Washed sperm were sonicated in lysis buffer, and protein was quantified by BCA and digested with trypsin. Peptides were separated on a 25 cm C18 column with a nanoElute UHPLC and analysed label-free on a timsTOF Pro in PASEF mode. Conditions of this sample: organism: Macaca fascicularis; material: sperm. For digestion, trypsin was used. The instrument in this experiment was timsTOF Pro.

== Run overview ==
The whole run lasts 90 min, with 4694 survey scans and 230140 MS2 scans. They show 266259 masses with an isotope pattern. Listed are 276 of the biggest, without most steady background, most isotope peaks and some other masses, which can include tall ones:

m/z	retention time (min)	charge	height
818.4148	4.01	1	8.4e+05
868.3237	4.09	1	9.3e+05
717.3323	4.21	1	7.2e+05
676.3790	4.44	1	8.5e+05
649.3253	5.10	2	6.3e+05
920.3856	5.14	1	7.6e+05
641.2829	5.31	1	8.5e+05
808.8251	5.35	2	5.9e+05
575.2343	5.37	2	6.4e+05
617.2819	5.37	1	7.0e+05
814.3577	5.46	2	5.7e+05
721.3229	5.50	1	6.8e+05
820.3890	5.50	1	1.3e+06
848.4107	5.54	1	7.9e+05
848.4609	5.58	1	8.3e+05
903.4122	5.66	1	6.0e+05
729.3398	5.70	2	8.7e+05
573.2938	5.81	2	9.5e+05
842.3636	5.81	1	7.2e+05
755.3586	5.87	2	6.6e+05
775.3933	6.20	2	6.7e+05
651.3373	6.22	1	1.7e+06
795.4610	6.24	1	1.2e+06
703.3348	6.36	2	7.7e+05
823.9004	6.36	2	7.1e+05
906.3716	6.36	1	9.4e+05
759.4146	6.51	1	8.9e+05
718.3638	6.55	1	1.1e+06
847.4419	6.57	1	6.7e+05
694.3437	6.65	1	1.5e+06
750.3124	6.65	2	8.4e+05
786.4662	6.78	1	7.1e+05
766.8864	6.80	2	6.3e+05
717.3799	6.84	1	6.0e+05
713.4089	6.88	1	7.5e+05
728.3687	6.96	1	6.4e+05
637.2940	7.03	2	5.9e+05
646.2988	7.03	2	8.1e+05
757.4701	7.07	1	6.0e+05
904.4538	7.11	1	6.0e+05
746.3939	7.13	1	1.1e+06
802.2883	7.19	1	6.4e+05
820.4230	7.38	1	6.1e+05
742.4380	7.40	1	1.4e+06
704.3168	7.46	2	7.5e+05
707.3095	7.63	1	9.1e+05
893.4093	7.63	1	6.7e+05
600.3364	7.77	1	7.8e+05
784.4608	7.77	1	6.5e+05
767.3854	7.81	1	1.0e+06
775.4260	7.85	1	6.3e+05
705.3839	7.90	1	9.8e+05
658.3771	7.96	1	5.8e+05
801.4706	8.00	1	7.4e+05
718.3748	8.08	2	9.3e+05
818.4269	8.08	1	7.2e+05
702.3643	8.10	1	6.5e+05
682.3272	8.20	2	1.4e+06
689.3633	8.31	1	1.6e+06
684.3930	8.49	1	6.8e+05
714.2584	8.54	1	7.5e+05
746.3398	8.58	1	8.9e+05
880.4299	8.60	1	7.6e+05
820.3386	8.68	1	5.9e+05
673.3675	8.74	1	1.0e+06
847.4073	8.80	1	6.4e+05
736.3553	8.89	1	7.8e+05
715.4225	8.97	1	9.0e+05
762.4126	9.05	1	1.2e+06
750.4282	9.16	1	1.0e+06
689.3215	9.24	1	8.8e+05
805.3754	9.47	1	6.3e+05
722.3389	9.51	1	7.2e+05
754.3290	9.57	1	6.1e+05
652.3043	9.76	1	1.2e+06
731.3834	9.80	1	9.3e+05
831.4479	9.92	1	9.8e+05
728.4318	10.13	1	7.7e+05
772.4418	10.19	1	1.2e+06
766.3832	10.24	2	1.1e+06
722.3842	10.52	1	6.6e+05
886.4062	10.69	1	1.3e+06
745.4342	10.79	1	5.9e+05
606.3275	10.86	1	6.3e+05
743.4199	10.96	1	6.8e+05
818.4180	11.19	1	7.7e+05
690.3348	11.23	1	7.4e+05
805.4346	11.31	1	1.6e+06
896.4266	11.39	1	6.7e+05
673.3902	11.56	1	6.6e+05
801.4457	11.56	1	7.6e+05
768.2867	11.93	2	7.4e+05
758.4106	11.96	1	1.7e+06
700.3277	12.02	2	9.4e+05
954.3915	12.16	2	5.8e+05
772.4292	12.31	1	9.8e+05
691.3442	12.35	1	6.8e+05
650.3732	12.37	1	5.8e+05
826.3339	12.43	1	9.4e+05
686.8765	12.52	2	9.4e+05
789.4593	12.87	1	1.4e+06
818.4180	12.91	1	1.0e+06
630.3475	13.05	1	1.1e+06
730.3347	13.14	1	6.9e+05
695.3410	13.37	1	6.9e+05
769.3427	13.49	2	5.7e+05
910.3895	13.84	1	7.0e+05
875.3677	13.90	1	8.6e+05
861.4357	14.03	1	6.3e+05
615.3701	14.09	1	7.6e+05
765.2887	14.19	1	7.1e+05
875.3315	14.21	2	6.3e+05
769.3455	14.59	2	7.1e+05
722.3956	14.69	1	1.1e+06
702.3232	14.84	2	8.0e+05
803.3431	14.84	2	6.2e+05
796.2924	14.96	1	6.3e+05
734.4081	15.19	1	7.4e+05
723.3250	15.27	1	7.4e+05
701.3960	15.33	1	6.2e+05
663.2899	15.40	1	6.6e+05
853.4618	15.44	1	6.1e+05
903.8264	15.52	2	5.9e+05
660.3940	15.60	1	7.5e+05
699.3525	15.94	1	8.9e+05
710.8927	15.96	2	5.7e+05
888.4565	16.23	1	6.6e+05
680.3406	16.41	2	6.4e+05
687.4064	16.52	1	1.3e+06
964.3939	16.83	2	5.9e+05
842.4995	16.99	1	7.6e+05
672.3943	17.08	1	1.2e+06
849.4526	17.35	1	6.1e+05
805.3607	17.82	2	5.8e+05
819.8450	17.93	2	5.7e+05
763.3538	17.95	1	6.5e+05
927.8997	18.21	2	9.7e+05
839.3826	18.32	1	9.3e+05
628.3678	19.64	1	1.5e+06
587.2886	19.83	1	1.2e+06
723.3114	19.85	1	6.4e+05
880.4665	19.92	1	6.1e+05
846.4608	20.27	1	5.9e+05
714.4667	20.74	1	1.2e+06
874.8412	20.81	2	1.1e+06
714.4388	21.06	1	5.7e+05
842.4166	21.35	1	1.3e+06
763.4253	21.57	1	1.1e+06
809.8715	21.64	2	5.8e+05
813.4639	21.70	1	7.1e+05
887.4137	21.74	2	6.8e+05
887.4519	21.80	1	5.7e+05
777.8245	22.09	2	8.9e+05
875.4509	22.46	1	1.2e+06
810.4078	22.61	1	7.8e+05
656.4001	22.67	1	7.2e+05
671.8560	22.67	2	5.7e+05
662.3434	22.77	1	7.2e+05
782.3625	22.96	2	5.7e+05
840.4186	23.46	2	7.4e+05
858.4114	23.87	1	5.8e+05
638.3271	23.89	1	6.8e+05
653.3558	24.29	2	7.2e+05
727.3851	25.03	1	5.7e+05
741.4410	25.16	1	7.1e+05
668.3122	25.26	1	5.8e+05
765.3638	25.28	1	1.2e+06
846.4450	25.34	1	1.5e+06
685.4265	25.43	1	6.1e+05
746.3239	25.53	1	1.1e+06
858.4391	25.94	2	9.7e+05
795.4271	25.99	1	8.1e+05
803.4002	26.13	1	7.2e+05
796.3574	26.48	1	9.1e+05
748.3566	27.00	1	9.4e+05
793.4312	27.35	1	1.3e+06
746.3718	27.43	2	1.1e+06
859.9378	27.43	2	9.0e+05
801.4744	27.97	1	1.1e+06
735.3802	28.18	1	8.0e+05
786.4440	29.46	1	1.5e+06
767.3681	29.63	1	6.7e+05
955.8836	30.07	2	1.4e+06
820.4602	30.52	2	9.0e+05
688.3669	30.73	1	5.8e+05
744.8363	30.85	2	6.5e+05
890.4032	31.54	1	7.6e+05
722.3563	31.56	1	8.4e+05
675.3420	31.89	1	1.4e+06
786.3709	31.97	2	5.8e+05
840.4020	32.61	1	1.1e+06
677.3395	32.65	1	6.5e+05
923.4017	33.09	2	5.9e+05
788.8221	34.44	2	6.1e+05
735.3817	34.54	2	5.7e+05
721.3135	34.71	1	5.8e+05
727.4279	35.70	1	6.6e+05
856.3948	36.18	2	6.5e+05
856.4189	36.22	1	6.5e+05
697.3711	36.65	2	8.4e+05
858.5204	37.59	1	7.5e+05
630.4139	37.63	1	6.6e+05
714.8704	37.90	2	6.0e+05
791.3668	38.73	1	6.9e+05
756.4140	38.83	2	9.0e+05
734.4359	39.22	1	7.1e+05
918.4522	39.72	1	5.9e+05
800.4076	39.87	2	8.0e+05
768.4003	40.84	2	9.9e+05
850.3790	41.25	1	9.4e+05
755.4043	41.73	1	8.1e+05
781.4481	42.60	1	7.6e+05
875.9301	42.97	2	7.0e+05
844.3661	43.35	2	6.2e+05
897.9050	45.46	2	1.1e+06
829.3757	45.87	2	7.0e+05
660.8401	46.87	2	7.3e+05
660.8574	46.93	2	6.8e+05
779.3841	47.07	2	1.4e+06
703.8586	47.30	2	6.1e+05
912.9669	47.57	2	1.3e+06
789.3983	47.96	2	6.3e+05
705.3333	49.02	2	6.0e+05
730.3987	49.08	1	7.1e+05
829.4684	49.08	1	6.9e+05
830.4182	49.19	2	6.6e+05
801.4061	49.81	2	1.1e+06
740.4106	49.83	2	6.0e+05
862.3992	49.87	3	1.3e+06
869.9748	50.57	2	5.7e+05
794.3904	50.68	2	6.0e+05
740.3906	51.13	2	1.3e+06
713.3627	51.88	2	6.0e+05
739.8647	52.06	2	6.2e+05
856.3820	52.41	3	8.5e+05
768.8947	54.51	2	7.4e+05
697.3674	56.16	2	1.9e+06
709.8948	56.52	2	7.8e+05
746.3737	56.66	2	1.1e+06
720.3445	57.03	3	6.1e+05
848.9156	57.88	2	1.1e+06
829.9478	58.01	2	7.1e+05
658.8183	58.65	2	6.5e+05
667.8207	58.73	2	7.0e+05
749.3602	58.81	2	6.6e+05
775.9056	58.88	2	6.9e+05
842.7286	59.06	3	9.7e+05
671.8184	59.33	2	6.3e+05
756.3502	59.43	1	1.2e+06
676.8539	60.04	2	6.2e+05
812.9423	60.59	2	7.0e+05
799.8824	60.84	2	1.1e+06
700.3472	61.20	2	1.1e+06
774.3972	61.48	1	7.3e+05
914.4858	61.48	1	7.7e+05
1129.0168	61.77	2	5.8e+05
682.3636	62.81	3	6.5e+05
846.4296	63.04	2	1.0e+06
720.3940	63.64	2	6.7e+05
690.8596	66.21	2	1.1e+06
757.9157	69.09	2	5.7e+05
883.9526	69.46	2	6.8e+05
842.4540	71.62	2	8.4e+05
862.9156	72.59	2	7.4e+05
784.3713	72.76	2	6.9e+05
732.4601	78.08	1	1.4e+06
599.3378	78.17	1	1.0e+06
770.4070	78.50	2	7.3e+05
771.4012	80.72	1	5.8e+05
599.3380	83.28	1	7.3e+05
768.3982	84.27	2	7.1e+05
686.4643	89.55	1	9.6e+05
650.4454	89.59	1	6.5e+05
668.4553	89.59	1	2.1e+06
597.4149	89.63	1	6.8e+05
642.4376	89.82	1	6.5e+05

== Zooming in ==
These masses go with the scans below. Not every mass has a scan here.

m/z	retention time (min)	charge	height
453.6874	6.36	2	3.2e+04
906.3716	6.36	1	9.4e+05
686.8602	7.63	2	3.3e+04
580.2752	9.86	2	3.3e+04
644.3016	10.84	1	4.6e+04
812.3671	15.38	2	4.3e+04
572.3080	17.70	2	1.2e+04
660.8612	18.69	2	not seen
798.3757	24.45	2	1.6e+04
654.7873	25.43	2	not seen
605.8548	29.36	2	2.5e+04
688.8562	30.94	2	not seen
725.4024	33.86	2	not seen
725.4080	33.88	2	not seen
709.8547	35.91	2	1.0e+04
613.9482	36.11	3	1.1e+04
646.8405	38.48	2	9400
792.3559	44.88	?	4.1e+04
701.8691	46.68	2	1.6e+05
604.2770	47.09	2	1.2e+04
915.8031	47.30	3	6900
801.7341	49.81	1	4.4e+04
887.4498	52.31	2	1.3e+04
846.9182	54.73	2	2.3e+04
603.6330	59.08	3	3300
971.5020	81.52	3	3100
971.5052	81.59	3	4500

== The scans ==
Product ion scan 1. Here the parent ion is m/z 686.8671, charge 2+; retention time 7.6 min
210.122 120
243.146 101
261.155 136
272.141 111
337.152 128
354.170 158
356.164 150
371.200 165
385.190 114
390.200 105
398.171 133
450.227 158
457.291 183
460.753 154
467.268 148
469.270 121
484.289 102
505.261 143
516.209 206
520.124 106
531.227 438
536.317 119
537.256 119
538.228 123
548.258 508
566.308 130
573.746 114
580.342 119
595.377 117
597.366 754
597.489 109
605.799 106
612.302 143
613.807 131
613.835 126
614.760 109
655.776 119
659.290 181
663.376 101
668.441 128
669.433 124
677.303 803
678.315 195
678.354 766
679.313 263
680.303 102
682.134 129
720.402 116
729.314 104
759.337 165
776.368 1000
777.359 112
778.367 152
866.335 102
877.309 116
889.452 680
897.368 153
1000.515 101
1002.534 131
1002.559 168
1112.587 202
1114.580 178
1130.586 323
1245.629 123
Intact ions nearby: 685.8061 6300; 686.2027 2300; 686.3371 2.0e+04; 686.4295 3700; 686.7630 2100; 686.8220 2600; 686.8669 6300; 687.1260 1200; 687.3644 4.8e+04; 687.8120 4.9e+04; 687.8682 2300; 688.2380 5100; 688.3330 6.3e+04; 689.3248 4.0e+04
Fragment ions: 261.155 is y2; 390.200 is y3; 548.258 is y5; 677.303 is y6; 776.368 is y7; 889.452 is y8; 1002.559 is y9; 1130.586 is y10; 243.146 is b2; 371.200 is b3; 484.289 is b4; 597.366 is b5; 1112.587 is b10; 613.807 is b11(2+); 531.227 is y5-NH3; 659.290 is y6-H2O; 759.337 is y7-NH3; 354.170 is b3-NH3; 467.268 is b4-NH3; 580.342 is b5-NH3; 678.354 is precursor-NH3(2+); 469.270 is internal NQLI
Candidate peptides:
#1 KNQLIVESAENK (prob. 99%)

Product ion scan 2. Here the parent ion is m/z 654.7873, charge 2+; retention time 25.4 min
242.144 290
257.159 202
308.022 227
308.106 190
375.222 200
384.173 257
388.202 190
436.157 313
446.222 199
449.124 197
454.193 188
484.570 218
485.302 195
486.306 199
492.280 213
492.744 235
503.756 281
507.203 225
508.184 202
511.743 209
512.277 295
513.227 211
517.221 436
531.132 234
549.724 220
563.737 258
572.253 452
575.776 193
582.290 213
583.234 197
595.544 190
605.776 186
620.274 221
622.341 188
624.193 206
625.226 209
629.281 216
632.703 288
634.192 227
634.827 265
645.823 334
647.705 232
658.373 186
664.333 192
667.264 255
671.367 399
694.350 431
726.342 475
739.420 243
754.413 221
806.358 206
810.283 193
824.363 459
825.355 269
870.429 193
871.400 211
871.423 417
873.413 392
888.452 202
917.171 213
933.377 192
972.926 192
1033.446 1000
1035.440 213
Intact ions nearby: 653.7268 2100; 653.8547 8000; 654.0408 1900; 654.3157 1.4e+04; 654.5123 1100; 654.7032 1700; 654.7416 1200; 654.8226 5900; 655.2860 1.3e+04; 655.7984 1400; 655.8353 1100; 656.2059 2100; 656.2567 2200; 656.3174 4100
Fragment ions: 726.342 is y6; 873.413 is y7; 1033.446 is y8; 517.221 is y8(2+); 436.157 is b3; 583.234 is b4; 572.253 is y9-H2O(2+)
Candidate peptides:
#1 FQC[Carbamidomethyl]FGLDEHR (prob. 30%)

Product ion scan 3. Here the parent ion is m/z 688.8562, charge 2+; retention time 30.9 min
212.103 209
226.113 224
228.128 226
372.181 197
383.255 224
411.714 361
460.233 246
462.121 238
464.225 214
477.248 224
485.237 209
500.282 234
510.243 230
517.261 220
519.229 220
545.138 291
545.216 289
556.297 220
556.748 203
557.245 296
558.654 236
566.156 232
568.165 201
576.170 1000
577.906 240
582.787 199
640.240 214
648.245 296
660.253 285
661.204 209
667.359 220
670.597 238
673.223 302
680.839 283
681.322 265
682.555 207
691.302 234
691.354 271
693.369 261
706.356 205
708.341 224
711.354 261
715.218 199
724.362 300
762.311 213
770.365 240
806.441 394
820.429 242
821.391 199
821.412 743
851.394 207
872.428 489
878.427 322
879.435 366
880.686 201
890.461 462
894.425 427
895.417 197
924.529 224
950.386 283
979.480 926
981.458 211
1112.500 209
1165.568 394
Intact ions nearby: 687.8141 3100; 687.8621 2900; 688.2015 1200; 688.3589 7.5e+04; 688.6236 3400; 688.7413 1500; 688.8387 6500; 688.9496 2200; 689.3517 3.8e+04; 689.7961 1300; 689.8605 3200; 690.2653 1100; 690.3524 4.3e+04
Fragment ions: 724.362 is y6; 821.412 is y7; 878.427 is y8; 979.480 is y9; 582.787 is y11(2+); 706.356 is y6-H2O
Candidate peptides:
#1 VINATGPFTDSVR (prob. 80%)

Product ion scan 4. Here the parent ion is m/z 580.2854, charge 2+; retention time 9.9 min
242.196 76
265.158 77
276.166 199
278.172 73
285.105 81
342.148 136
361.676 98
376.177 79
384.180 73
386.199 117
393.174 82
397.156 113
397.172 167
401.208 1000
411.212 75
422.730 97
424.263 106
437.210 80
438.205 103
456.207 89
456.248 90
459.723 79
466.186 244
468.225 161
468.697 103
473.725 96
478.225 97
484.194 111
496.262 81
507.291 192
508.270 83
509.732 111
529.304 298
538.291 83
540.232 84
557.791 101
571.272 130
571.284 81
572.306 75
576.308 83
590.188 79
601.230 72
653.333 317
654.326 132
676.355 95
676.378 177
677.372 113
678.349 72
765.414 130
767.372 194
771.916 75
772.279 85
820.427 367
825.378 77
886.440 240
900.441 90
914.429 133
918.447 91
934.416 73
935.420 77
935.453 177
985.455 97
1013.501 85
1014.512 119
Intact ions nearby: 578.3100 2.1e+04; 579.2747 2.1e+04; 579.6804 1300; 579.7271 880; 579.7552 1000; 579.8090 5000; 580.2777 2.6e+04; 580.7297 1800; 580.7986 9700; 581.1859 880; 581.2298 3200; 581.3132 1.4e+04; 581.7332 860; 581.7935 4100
Fragment ions: 401.208 is y3; 529.304 is y4; 676.378 is y5; 820.427 is y7; 935.453 is y8; 468.225 is y8(2+); 397.172 is b4; 484.194 is b5; 985.455 is b9; 384.180 is y3-NH3; 918.447 is y8-NH3; 459.723 is y8-NH3(2+); 466.186 is b5-H2O; 456.207 is a5; 571.284 is precursor-H2O(2+)
Candidate peptides:
#1 [Glu->pyro-Glu]-ELDGSFKPER (prob. 75%)

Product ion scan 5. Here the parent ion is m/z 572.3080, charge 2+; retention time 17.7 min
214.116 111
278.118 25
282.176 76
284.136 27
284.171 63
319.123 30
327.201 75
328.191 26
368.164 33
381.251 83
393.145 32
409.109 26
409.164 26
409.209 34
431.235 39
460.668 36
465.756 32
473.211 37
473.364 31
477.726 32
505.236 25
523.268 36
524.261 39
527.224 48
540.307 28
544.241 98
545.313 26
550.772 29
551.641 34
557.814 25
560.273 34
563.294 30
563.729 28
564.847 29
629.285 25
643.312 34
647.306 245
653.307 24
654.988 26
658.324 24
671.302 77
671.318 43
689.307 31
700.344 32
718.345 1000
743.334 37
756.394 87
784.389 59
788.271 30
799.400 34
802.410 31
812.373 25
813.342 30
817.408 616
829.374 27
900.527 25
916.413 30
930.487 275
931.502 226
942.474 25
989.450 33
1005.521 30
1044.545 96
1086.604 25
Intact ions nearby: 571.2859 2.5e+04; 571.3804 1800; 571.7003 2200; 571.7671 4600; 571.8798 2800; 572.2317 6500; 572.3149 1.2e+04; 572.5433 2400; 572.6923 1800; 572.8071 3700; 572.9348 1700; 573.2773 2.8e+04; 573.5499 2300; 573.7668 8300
Fragment ions: 284.171 is y2; 431.235 is y3; 560.273 is y4; 647.306 is y5; 718.345 is y6; 817.408 is y7; 409.209 is y7(2+); 930.487 is y8; 465.756 is y8(2+); 1044.545 is y9; 214.116 is b2; 327.201 is b3; 629.285 is y5-H2O; 700.344 is y6-H2O; 799.400 is y7-H2O; 563.294 is precursor-H2O(2+)
Candidate peptides:
#1 VNLVASEFHK (prob. 99%)

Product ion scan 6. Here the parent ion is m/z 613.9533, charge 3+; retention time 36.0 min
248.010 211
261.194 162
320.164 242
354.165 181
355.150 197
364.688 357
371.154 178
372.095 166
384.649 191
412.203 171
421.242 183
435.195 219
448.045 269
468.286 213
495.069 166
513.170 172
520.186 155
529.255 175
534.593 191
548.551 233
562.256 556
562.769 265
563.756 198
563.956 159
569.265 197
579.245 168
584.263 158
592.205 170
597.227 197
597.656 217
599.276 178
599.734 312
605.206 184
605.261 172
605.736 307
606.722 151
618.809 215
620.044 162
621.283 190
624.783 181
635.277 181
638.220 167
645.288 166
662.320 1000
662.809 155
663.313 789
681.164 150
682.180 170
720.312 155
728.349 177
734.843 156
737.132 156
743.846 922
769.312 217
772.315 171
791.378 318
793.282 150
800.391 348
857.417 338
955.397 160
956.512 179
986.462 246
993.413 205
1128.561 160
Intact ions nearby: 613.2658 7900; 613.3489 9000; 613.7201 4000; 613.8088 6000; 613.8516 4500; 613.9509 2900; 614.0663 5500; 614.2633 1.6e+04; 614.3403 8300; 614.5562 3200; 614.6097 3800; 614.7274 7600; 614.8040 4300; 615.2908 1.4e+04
Fragment ions: 468.286 is y4; 364.688 is y6(2+); 857.417 is y7; 986.462 is y8; 562.256 is y9(2+); 618.809 is y10(2+); 662.320 is y11(2+); 743.846 is y12(2+); 800.391 is y13(2+); 354.165 is b3; 734.843 is y12-H2O(2+); 791.378 is y13-H2O(2+)
Candidate peptides:
#1 [Glu->pyro-Glu]-EELYSLHEEMEHLAK (prob. 70%)

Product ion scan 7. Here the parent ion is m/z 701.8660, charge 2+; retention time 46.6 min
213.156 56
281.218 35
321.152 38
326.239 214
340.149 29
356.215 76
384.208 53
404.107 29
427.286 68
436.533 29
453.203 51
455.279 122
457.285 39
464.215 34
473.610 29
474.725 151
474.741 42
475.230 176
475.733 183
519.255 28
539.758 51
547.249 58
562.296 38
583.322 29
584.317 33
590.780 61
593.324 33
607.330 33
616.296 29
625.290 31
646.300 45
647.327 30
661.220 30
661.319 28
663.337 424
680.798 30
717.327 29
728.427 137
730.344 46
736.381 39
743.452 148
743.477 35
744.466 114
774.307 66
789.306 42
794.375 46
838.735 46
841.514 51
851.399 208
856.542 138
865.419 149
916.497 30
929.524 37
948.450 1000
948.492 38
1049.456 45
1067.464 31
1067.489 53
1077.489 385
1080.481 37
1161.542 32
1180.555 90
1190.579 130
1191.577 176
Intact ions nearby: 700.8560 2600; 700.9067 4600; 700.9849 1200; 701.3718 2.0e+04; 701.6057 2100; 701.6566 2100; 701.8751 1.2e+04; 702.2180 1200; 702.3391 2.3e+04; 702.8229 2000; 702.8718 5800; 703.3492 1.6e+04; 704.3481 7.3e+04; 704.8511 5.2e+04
Fragment ions: 453.203 is y3; 663.337 is y5; 794.375 is y6; 851.399 is y7; 948.450 is y8; 474.725 is y8(2+); 1077.489 is y9; 1190.579 is y10; 213.156 is b2; 326.239 is b3; 455.279 is b4; 646.300 is y5-NH3; 427.286 is a4; 356.215 is internal IIE; 475.230 is y8(2+) 13C; 475.733 is y8(2+) 13C2; 1191.577 is y10 13C
Candidate peptides:
#1 VIIEPGMPLYDR (prob. 99%)

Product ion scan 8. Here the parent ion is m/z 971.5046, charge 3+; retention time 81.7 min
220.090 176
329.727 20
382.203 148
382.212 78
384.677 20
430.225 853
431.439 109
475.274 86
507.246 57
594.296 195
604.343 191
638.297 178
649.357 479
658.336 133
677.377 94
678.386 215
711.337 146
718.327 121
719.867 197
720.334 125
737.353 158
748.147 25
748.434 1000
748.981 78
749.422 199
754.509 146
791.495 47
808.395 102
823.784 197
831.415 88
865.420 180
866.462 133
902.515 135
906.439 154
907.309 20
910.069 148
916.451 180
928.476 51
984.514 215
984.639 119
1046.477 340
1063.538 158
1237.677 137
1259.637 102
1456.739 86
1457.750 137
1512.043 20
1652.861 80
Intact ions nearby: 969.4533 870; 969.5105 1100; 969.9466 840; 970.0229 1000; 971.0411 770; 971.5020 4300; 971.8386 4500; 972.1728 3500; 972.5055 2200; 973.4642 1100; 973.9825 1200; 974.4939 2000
Fragment ions: 220.090 is y2; 430.225 is y4; 658.336 is y6; 906.439 is y8; 649.357 is b8; 748.434 is b9; 1456.739 is b17; 1652.861 is b19; 507.246 is internal PPTGPG; 1457.750 is b17 13C
Candidate peptides:
#1 AAPAPAAVVPPTGPGMAPVPTGVFTDIPISN (prob. 90%)

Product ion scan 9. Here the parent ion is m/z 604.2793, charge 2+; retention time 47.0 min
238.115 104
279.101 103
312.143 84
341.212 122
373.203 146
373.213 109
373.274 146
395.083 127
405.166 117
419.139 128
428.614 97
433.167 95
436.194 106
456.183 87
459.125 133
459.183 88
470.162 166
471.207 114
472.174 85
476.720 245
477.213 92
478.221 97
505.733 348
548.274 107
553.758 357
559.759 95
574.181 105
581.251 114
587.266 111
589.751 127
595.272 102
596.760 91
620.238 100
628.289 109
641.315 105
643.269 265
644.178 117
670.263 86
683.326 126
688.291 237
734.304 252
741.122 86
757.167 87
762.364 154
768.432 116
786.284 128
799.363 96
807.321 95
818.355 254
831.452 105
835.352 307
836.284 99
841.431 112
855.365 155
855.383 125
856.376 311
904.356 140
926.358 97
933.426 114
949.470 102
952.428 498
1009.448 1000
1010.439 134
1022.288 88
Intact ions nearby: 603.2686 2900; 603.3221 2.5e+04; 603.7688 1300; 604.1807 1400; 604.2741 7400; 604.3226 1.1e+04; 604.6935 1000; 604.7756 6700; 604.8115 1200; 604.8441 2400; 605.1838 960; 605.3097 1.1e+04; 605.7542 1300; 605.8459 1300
Fragment ions: 373.213 is y3; 683.326 is y5; 855.383 is y7; 952.428 is y8; 476.720 is y8(2+); 1009.448 is y9; 553.758 is y10(2+); 688.291 is b7; 835.352 is b8; 238.115 is b3-H2O; 595.272 is precursor-H2O(2+); 433.167 is internal PGDY
Candidate peptides:
#1 TPGPGDYFPEK (prob. 99%)

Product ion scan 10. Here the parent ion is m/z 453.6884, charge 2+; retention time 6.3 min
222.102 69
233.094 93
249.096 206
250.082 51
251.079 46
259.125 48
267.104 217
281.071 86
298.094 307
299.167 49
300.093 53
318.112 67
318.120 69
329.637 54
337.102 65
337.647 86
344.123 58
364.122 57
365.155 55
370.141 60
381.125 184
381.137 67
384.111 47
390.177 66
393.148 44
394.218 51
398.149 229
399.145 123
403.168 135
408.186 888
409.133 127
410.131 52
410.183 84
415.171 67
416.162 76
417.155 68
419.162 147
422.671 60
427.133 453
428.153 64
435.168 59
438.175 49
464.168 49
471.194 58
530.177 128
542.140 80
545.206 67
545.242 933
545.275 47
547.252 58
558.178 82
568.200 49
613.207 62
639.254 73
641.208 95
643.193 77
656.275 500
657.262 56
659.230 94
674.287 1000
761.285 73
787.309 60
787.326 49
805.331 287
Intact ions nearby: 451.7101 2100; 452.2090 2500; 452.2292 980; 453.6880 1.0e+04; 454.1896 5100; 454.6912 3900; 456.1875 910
Fragment ions: 408.186 is y3; 545.242 is y4; 674.287 is y5; 337.647 is y5(2+); 805.331 is y6; 403.168 is y6(2+); 233.094 is b2; 659.230 is b5; 390.177 is y3-H2O; 656.275 is y5-H2O; 657.262 is y5-NH3; 787.326 is y6-H2O; 344.123 is b3-H2O; 641.208 is b5-H2O; 249.096 is internal EH-H2O; 267.104 is internal EH; 298.094 is internal HC[Carbamidomethyl]; 398.149 is internal MEH; 427.133 is internal EHC[Carbamidomethyl]; 558.178 is internal MEHC[Carbamidomethyl]
Candidate peptides:
#1 TMEHC[Carbamidomethyl]TK (prob. 98%)

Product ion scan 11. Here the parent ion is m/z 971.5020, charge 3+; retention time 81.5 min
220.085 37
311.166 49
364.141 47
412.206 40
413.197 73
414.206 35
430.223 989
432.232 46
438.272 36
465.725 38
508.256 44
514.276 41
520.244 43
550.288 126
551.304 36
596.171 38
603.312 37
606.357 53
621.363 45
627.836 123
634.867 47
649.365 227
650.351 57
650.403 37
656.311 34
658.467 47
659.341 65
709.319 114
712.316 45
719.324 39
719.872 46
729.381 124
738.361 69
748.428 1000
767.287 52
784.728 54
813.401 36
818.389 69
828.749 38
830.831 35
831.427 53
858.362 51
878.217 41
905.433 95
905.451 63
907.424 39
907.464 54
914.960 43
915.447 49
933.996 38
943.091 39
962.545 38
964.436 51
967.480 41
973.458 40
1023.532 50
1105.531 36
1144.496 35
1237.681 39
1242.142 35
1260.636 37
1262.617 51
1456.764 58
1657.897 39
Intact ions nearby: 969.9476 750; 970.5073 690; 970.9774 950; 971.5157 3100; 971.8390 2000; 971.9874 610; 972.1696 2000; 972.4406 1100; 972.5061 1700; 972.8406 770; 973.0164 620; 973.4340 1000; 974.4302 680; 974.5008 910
Same precursor as scan 8 and at about the same time. The peaks in common include that scan's b8, b9, b17 and y4.
Fragment ions: 430.223 is y4; 1260.636 is y12; 311.166 is b4; 550.288 is b7; 649.365 is b8; 748.428 is b9; 1456.764 is b17; 413.197 is y4-NH3; 621.363 is a8; 603.312 is internal PTGVFT
Candidate peptides:
#1 AAPAPAAVVPPTGPGMAPVPTGVFTDIPISN (prob. 60%)

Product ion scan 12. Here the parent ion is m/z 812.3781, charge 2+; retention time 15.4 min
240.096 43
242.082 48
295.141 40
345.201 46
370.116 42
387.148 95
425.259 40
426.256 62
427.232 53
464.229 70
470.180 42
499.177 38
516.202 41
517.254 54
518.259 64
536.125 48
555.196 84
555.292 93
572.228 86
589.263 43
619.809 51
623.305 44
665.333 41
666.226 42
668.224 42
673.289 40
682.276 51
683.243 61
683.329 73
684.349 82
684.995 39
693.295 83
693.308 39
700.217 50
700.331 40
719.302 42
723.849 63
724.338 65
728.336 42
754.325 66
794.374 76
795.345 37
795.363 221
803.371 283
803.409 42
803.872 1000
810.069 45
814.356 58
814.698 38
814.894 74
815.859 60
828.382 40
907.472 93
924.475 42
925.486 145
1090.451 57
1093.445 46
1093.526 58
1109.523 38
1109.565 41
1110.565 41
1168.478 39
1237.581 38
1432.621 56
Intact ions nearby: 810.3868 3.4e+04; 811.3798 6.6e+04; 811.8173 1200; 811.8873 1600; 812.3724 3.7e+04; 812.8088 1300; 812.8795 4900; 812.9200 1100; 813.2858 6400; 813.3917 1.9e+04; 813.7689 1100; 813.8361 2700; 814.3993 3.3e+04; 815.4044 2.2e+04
Fragment ions: 425.259 is y3; 924.475 is y7; 1109.565 is y9; 555.292 is y9(2+); 387.148 is b3; 572.228 is b5; 665.333 is y5-H2O; 794.374 is y6-NH3; 518.259 is y8-NH3(2+); 240.096 is b2-H2O; 370.116 is b3-NH3; 555.196 is b5-NH3; 682.276 is b6-H2O; 795.363 is b7-H2O; 1432.621 is b12-NH3; 803.371 is precursor-H2O(2+); 803.872 is precursor-NH3(2+); 1110.565 is y9 13C
Candidate peptides:
#1 QEEQGQLQEELHR (prob. 65%)

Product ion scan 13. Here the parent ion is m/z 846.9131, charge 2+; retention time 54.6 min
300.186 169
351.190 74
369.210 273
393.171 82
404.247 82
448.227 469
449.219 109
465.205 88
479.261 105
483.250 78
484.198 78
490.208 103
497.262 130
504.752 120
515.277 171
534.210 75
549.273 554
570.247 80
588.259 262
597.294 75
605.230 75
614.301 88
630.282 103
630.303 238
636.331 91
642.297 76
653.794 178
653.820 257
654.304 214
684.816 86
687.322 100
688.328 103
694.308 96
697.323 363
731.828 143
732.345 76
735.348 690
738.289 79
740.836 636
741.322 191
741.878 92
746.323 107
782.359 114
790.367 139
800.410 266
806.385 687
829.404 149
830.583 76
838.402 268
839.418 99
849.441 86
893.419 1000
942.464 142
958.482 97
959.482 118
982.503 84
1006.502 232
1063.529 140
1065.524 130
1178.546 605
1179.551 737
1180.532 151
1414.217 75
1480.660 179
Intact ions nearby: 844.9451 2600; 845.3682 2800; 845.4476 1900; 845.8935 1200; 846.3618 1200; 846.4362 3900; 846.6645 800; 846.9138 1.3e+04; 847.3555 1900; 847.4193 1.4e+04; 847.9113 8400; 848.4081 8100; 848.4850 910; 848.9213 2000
Fragment ions: 630.303 is y7; 687.322 is y8; 800.410 is y9; 958.482 is y11; 735.348 is b7; 806.385 is b8; 893.419 is b9; 1006.502 is b10; 1063.529 is b11; 838.402 is precursor-NH3(2+)
Candidate peptides:
#1 [Delta:H(2)C(2)]-RYASGSSASLGGPESAVA (prob. 35%)

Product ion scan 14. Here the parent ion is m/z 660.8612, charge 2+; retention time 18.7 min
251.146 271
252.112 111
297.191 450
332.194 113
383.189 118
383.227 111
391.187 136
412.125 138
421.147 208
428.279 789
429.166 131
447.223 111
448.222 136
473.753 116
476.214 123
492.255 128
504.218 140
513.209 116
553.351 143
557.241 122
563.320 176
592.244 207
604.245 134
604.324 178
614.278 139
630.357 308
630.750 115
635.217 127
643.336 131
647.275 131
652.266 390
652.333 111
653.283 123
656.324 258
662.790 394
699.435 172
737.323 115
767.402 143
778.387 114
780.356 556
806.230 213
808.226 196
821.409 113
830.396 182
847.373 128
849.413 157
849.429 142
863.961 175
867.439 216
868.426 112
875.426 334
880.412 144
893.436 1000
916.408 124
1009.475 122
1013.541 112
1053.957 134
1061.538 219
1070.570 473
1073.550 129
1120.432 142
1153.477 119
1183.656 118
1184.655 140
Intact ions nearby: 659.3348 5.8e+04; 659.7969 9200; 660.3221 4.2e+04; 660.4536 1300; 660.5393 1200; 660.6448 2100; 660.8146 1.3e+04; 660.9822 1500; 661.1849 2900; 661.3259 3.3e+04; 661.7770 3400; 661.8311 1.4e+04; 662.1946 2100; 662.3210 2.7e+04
Fragment ions: 428.279 is y4; 699.435 is y7; 1013.541 is y10; 1070.570 is y11; 1183.656 is y12; 251.146 is b2; 780.356 is b8; 893.436 is b9; 447.223 is b9(2+); 1061.538 is b11; 476.214 is b5-NH3; 875.426 is b9-H2O; 297.191 is internal PAK; 383.227 is internal TIPA; 1184.655 is y12 13C
Candidate peptides:
#1 HLGGQEGTIPAKL (prob. 99%)

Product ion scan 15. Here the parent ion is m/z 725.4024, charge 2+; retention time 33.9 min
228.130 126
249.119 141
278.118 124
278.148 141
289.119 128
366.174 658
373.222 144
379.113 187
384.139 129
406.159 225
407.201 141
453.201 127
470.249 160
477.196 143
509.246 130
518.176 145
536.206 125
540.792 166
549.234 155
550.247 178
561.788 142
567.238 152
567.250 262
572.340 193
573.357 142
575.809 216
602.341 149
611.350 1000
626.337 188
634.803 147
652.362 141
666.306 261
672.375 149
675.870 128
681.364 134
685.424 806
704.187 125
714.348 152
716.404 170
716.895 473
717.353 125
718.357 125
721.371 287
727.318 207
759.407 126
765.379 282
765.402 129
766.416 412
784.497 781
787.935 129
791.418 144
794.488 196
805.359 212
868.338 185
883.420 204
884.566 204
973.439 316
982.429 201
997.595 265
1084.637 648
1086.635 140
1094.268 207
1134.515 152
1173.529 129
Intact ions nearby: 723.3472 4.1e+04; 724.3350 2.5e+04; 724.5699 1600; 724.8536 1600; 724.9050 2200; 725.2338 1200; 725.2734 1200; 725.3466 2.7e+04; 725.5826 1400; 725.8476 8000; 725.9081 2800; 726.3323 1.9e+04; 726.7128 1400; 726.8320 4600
Fragment ions: 572.340 is y5; 685.424 is y6; 784.497 is y7; 997.595 is y9; 1084.637 is y10; 611.350 is y11(2+); 675.870 is y12(2+); 366.174 is b3; 453.201 is b4; 567.250 is b5; 666.306 is b6; 765.379 is b7; 602.341 is y11-H2O(2+); 549.234 is b5-H2O; 716.404 is precursor-H2O(2+); 716.895 is precursor-NH3(2+); 228.130 is internal IN
Candidate peptides:
#1 VEHSNVVINLIGR (prob. 99%)

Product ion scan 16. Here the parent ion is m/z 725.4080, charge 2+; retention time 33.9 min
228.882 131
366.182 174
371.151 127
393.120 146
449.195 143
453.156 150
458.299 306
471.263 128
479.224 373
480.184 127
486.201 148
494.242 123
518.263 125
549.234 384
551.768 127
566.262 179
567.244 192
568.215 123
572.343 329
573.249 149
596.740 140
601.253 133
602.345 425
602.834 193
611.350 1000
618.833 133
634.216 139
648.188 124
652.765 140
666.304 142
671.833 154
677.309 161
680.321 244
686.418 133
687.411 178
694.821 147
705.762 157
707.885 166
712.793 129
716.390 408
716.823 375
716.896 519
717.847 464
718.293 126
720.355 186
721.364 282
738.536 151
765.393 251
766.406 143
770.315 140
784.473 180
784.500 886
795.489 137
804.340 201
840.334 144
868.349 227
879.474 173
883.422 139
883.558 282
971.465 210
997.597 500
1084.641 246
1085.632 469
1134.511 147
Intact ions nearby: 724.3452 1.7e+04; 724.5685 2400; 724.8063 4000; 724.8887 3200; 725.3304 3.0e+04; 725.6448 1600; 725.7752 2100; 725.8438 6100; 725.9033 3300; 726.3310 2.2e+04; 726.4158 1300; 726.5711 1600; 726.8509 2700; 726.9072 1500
The same precursor as scan 15 and at about the same time. Recurring here: scan 15's b5, b6, b7, y5, y7, y9, y10 and y11(2+).
Fragment ions: 458.299 is y4; 572.343 is y5; 784.500 is y7; 883.558 is y8; 997.597 is y9; 1084.641 is y10; 611.350 is y11(2+); 366.182 is b3; 567.244 is b5; 666.304 is b6; 765.393 is b7; 602.345 is y11-H2O(2+); 602.834 is y11-NH3(2+); 549.234 is b5-H2O; 716.390 is precursor-H2O(2+); 716.896 is precursor-NH3(2+)
Candidate peptides:
#1 VEHSNVVINLIGR (prob. 99%)

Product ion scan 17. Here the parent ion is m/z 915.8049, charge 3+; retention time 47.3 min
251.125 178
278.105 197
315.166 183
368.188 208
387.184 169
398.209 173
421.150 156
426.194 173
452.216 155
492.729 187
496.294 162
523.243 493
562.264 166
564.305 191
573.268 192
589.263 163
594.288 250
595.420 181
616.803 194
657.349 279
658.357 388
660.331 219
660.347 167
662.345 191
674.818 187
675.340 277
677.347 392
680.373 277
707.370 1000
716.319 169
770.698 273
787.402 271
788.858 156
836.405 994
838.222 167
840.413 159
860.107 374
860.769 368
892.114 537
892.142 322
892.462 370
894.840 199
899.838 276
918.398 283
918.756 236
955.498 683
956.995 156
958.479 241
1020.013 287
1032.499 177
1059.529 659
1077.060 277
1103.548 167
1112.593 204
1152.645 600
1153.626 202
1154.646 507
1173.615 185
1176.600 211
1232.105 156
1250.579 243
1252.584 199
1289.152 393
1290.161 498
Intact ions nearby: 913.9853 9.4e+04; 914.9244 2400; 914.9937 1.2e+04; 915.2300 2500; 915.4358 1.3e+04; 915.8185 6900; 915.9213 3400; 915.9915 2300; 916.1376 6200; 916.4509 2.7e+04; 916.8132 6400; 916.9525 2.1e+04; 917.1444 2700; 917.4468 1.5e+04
Fragment ions: 958.479 is y8; 1059.529 is y9; 955.498 is y17(2+); 1020.013 is y18(2+); 1176.600 is y21(2+); 1289.152 is y23(2+); 523.243 is b5; 594.288 is b6; 707.370 is b7; 836.405 is b8; 1250.579 is b12; 1232.105 is y22-NH3(2+); 1103.548 is b11-H2O; 426.194 is internal PQEA
Candidate peptides:
#1 APPQEALEPSTEPLLITAEEQKPEK (prob. 90%)

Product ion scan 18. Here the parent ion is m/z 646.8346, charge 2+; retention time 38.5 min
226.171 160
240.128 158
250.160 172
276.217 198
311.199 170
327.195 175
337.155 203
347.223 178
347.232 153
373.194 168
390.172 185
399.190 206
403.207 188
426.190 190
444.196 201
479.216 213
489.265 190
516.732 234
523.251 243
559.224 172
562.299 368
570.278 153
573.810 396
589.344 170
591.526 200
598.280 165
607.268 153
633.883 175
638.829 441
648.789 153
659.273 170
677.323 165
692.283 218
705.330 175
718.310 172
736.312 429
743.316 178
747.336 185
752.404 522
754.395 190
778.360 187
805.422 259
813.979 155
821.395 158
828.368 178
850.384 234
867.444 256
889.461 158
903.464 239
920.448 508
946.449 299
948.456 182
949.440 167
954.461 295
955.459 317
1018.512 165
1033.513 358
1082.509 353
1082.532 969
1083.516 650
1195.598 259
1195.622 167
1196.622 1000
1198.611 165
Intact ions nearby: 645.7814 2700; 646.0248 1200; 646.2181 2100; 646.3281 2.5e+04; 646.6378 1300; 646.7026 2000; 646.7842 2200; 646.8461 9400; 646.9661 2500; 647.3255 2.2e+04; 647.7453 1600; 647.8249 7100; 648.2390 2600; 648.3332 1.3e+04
Fragment ions: 347.232 is y3; 589.344 is y5; 867.444 is y7; 954.461 is y8; 1082.532 is y10; 1195.622 is y11; 946.449 is b9; 523.251 is b6-H2O; 955.459 is y8 13C
Candidate peptides:
#1 PLGASDYLELSK (prob. 99%)

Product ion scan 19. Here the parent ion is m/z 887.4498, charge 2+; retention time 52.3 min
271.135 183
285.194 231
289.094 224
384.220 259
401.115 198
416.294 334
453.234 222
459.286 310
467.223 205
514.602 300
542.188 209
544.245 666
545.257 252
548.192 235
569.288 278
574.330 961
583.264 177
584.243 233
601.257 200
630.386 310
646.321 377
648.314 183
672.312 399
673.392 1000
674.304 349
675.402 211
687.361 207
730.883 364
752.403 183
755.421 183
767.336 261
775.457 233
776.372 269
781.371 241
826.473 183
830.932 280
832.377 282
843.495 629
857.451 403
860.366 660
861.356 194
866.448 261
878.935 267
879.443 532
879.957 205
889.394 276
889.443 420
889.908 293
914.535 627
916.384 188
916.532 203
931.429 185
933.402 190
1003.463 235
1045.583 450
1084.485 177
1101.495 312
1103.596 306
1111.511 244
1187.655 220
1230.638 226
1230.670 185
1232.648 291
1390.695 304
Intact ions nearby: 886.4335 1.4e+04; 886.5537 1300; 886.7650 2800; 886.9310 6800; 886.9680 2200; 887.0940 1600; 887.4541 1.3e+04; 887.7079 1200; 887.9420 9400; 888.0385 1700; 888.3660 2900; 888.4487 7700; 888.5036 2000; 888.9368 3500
Fragment ions: 574.330 is y4; 673.392 is y5; 843.495 is y7; 914.535 is y8; 1045.583 is y9; 1230.670 is y12; 1390.695 is y13; 752.403 is y14(2+); 384.220 is b4; 544.245 is b5; 672.312 is b7; 860.366 is b9; 931.429 is b10; 826.473 is y7-NH3; 583.264 is b6-H2O; 584.243 is b6-NH3; 1084.485 is b12-NH3; 832.377 is a9; 878.935 is precursor-NH3(2+); 289.094 is internal C[Carbamidomethyl]GA; 879.443 is precursor-NH3(2+) 13C
Candidate peptides:
#1 AAQLC[Carbamidomethyl]GAGMAAVVDK[Carbamyl]IR (prob. 85%)

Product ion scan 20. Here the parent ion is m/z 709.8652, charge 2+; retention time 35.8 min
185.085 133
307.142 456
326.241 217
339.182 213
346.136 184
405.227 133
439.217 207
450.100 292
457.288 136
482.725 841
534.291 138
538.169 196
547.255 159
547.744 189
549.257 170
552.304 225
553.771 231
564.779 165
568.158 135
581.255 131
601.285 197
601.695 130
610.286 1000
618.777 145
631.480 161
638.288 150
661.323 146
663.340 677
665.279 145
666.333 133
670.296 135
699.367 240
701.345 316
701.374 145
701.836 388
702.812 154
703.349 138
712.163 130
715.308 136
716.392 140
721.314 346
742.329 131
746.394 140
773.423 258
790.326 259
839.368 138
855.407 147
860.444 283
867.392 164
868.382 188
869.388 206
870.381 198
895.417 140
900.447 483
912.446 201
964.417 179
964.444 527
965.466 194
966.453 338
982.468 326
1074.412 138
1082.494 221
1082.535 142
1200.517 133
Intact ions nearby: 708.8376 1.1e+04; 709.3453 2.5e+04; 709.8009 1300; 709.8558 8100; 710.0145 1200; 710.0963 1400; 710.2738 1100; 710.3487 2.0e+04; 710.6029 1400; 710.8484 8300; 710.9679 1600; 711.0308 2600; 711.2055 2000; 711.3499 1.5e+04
Relative to scan 7, this peptide measures about 16.00 Da heavier. Recurring here: that scan's b3 and y5. Moved by the same mass, divided by the ion's charge: scan 7's y7 to 867.392, y8 to 964.444, y8(2+) to 482.725.
Fragment ions: 663.340 is y5; 867.392 is y7; 964.444 is y8; 482.725 is y8(2+); 547.255 is y9(2+); 326.241 is b3; 549.257 is y4-NH3; 900.447 is y8-CH4SO; 701.345 is precursor-NH3(2+)
Candidate peptides:
#1 VIIEPGM[Oxidation]PLYDR (prob. 90%)

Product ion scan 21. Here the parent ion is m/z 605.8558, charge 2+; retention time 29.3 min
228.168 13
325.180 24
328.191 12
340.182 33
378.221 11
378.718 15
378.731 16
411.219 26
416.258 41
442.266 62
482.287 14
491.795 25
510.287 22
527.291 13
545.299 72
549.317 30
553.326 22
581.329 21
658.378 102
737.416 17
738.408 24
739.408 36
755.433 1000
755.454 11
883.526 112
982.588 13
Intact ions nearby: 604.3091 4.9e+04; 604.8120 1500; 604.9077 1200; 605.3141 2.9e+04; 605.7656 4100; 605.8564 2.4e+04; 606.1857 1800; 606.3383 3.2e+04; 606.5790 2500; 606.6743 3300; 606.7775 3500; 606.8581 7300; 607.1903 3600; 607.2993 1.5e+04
Fragment ions: 416.258 is y4; 545.299 is y5; 658.378 is y6; 755.433 is y7; 378.221 is y7(2+); 883.526 is y8; 442.266 is y8(2+); 982.588 is y9; 491.795 is y9(2+); 549.317 is y10(2+); 553.326 is b5; 328.191 is y3-NH3; 527.291 is y5-H2O; 737.416 is y7-H2O; 738.408 is y7-NH3; 510.287 is b10-NH3(2+); 228.168 is internal VK; 340.182 is internal PLE; 411.219 is internal PLEA
Candidate peptides:
#1 LDVKPLEAVAR (prob. 99%)

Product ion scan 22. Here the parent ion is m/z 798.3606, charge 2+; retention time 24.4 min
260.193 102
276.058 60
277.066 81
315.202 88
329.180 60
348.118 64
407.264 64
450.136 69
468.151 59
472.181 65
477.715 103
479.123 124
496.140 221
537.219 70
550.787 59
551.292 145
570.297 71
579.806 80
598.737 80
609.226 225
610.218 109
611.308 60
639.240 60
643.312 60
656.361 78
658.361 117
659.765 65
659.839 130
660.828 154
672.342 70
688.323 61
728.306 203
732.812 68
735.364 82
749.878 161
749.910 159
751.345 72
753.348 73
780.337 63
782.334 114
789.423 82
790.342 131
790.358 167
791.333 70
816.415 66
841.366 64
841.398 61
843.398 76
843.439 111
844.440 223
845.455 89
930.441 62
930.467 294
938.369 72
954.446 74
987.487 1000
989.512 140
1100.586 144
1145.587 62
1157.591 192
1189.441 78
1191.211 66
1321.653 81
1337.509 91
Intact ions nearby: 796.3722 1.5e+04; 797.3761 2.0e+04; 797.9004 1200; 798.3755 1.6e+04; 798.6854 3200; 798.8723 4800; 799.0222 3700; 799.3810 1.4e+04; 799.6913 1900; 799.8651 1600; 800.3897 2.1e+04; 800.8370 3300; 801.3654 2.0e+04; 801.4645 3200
Fragment ions: 260.193 is y2; 407.264 is y3; 658.361 is y5; 843.439 is y7; 930.467 is y8; 987.487 is y9; 1100.586 is y10; 550.787 is y10(2+); 1157.591 is y11; 660.828 is y12(2+); 276.058 is b2; 496.140 is b4; 609.226 is b5; 938.369 is b9; 1189.441 is b11; 570.297 is y11-H2O(2+); 659.765 is b12-H2O(2+); 468.151 is a4
Candidate peptides:
#1 DC[Carbamidomethyl]YGLGSGQNHFIK (prob. 99%)

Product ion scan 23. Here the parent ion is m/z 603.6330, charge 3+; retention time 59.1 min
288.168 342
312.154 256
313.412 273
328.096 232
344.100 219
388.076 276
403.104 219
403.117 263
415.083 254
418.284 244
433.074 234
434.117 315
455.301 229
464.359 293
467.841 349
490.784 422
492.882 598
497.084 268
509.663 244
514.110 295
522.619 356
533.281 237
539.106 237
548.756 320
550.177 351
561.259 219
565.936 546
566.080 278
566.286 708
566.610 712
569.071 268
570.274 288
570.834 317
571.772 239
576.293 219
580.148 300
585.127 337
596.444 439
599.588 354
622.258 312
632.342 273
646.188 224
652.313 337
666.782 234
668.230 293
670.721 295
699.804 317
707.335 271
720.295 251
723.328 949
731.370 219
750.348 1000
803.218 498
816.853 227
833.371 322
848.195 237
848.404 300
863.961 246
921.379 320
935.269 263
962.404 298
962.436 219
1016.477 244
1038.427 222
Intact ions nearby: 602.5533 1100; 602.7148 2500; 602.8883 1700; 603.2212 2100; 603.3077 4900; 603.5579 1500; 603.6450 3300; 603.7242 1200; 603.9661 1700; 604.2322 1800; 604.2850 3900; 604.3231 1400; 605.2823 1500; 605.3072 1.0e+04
Fragment ions: 723.328 is y6; 750.348 is y13(2+); 848.404 is y15(2+); 561.259 is y10-NH3(2+)
Candidate peptides:
#1 LPVDFVTADKFDENAK (prob. 35%)

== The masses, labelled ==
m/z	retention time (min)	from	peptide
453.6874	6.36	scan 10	TMEHC[Carbamidomethyl]TK
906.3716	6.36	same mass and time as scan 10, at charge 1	TMEHC[Carbamidomethyl]TK
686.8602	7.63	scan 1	KNQLIVESAENK
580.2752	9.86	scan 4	[Glu->pyro-Glu]-ELDGSFKPER (uncertain)
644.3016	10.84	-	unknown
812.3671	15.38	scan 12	QEEQGQLQEELHR (uncertain)
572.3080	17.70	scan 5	VNLVASEFHK
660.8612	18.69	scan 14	HLGGQEGTIPAKL
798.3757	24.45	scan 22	DC[Carbamidomethyl]YGLGSGQNHFIK
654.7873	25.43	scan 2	FQC[Carbamidomethyl]FGLDEHR (only a guess)
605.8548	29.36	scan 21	LDVKPLEAVAR
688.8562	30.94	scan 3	VINATGPFTDSVR (uncertain)
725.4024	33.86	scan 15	VEHSNVVINLIGR
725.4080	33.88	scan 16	VEHSNVVINLIGR
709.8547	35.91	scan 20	VIIEPGM[Oxidation]PLYDR
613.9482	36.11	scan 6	[Glu->pyro-Glu]-EELYSLHEEMEHLAK (uncertain)
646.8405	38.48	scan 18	PLGASDYLELSK
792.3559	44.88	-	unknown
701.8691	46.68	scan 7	VIIEPGMPLYDR
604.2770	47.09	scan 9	TPGPGDYFPEK
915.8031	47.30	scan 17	APPQEALEPSTEPLLITAEEQKPEK
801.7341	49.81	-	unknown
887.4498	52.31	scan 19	AAQLC[Carbamidomethyl]GAGMAAVVDK[Carbamyl]IR
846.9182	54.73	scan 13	[Delta:H(2)C(2)]-RYASGSSASLGGPESAVA (only a guess)
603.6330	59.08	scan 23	LPVDFVTADKFDENAK (only a guess)
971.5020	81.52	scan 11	AAPAPAAVVPPTGPGMAPVPTGVFTDIPISN (uncertain)
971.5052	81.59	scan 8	AAPAPAAVVPPTGPGMAPVPTGVFTDIPISN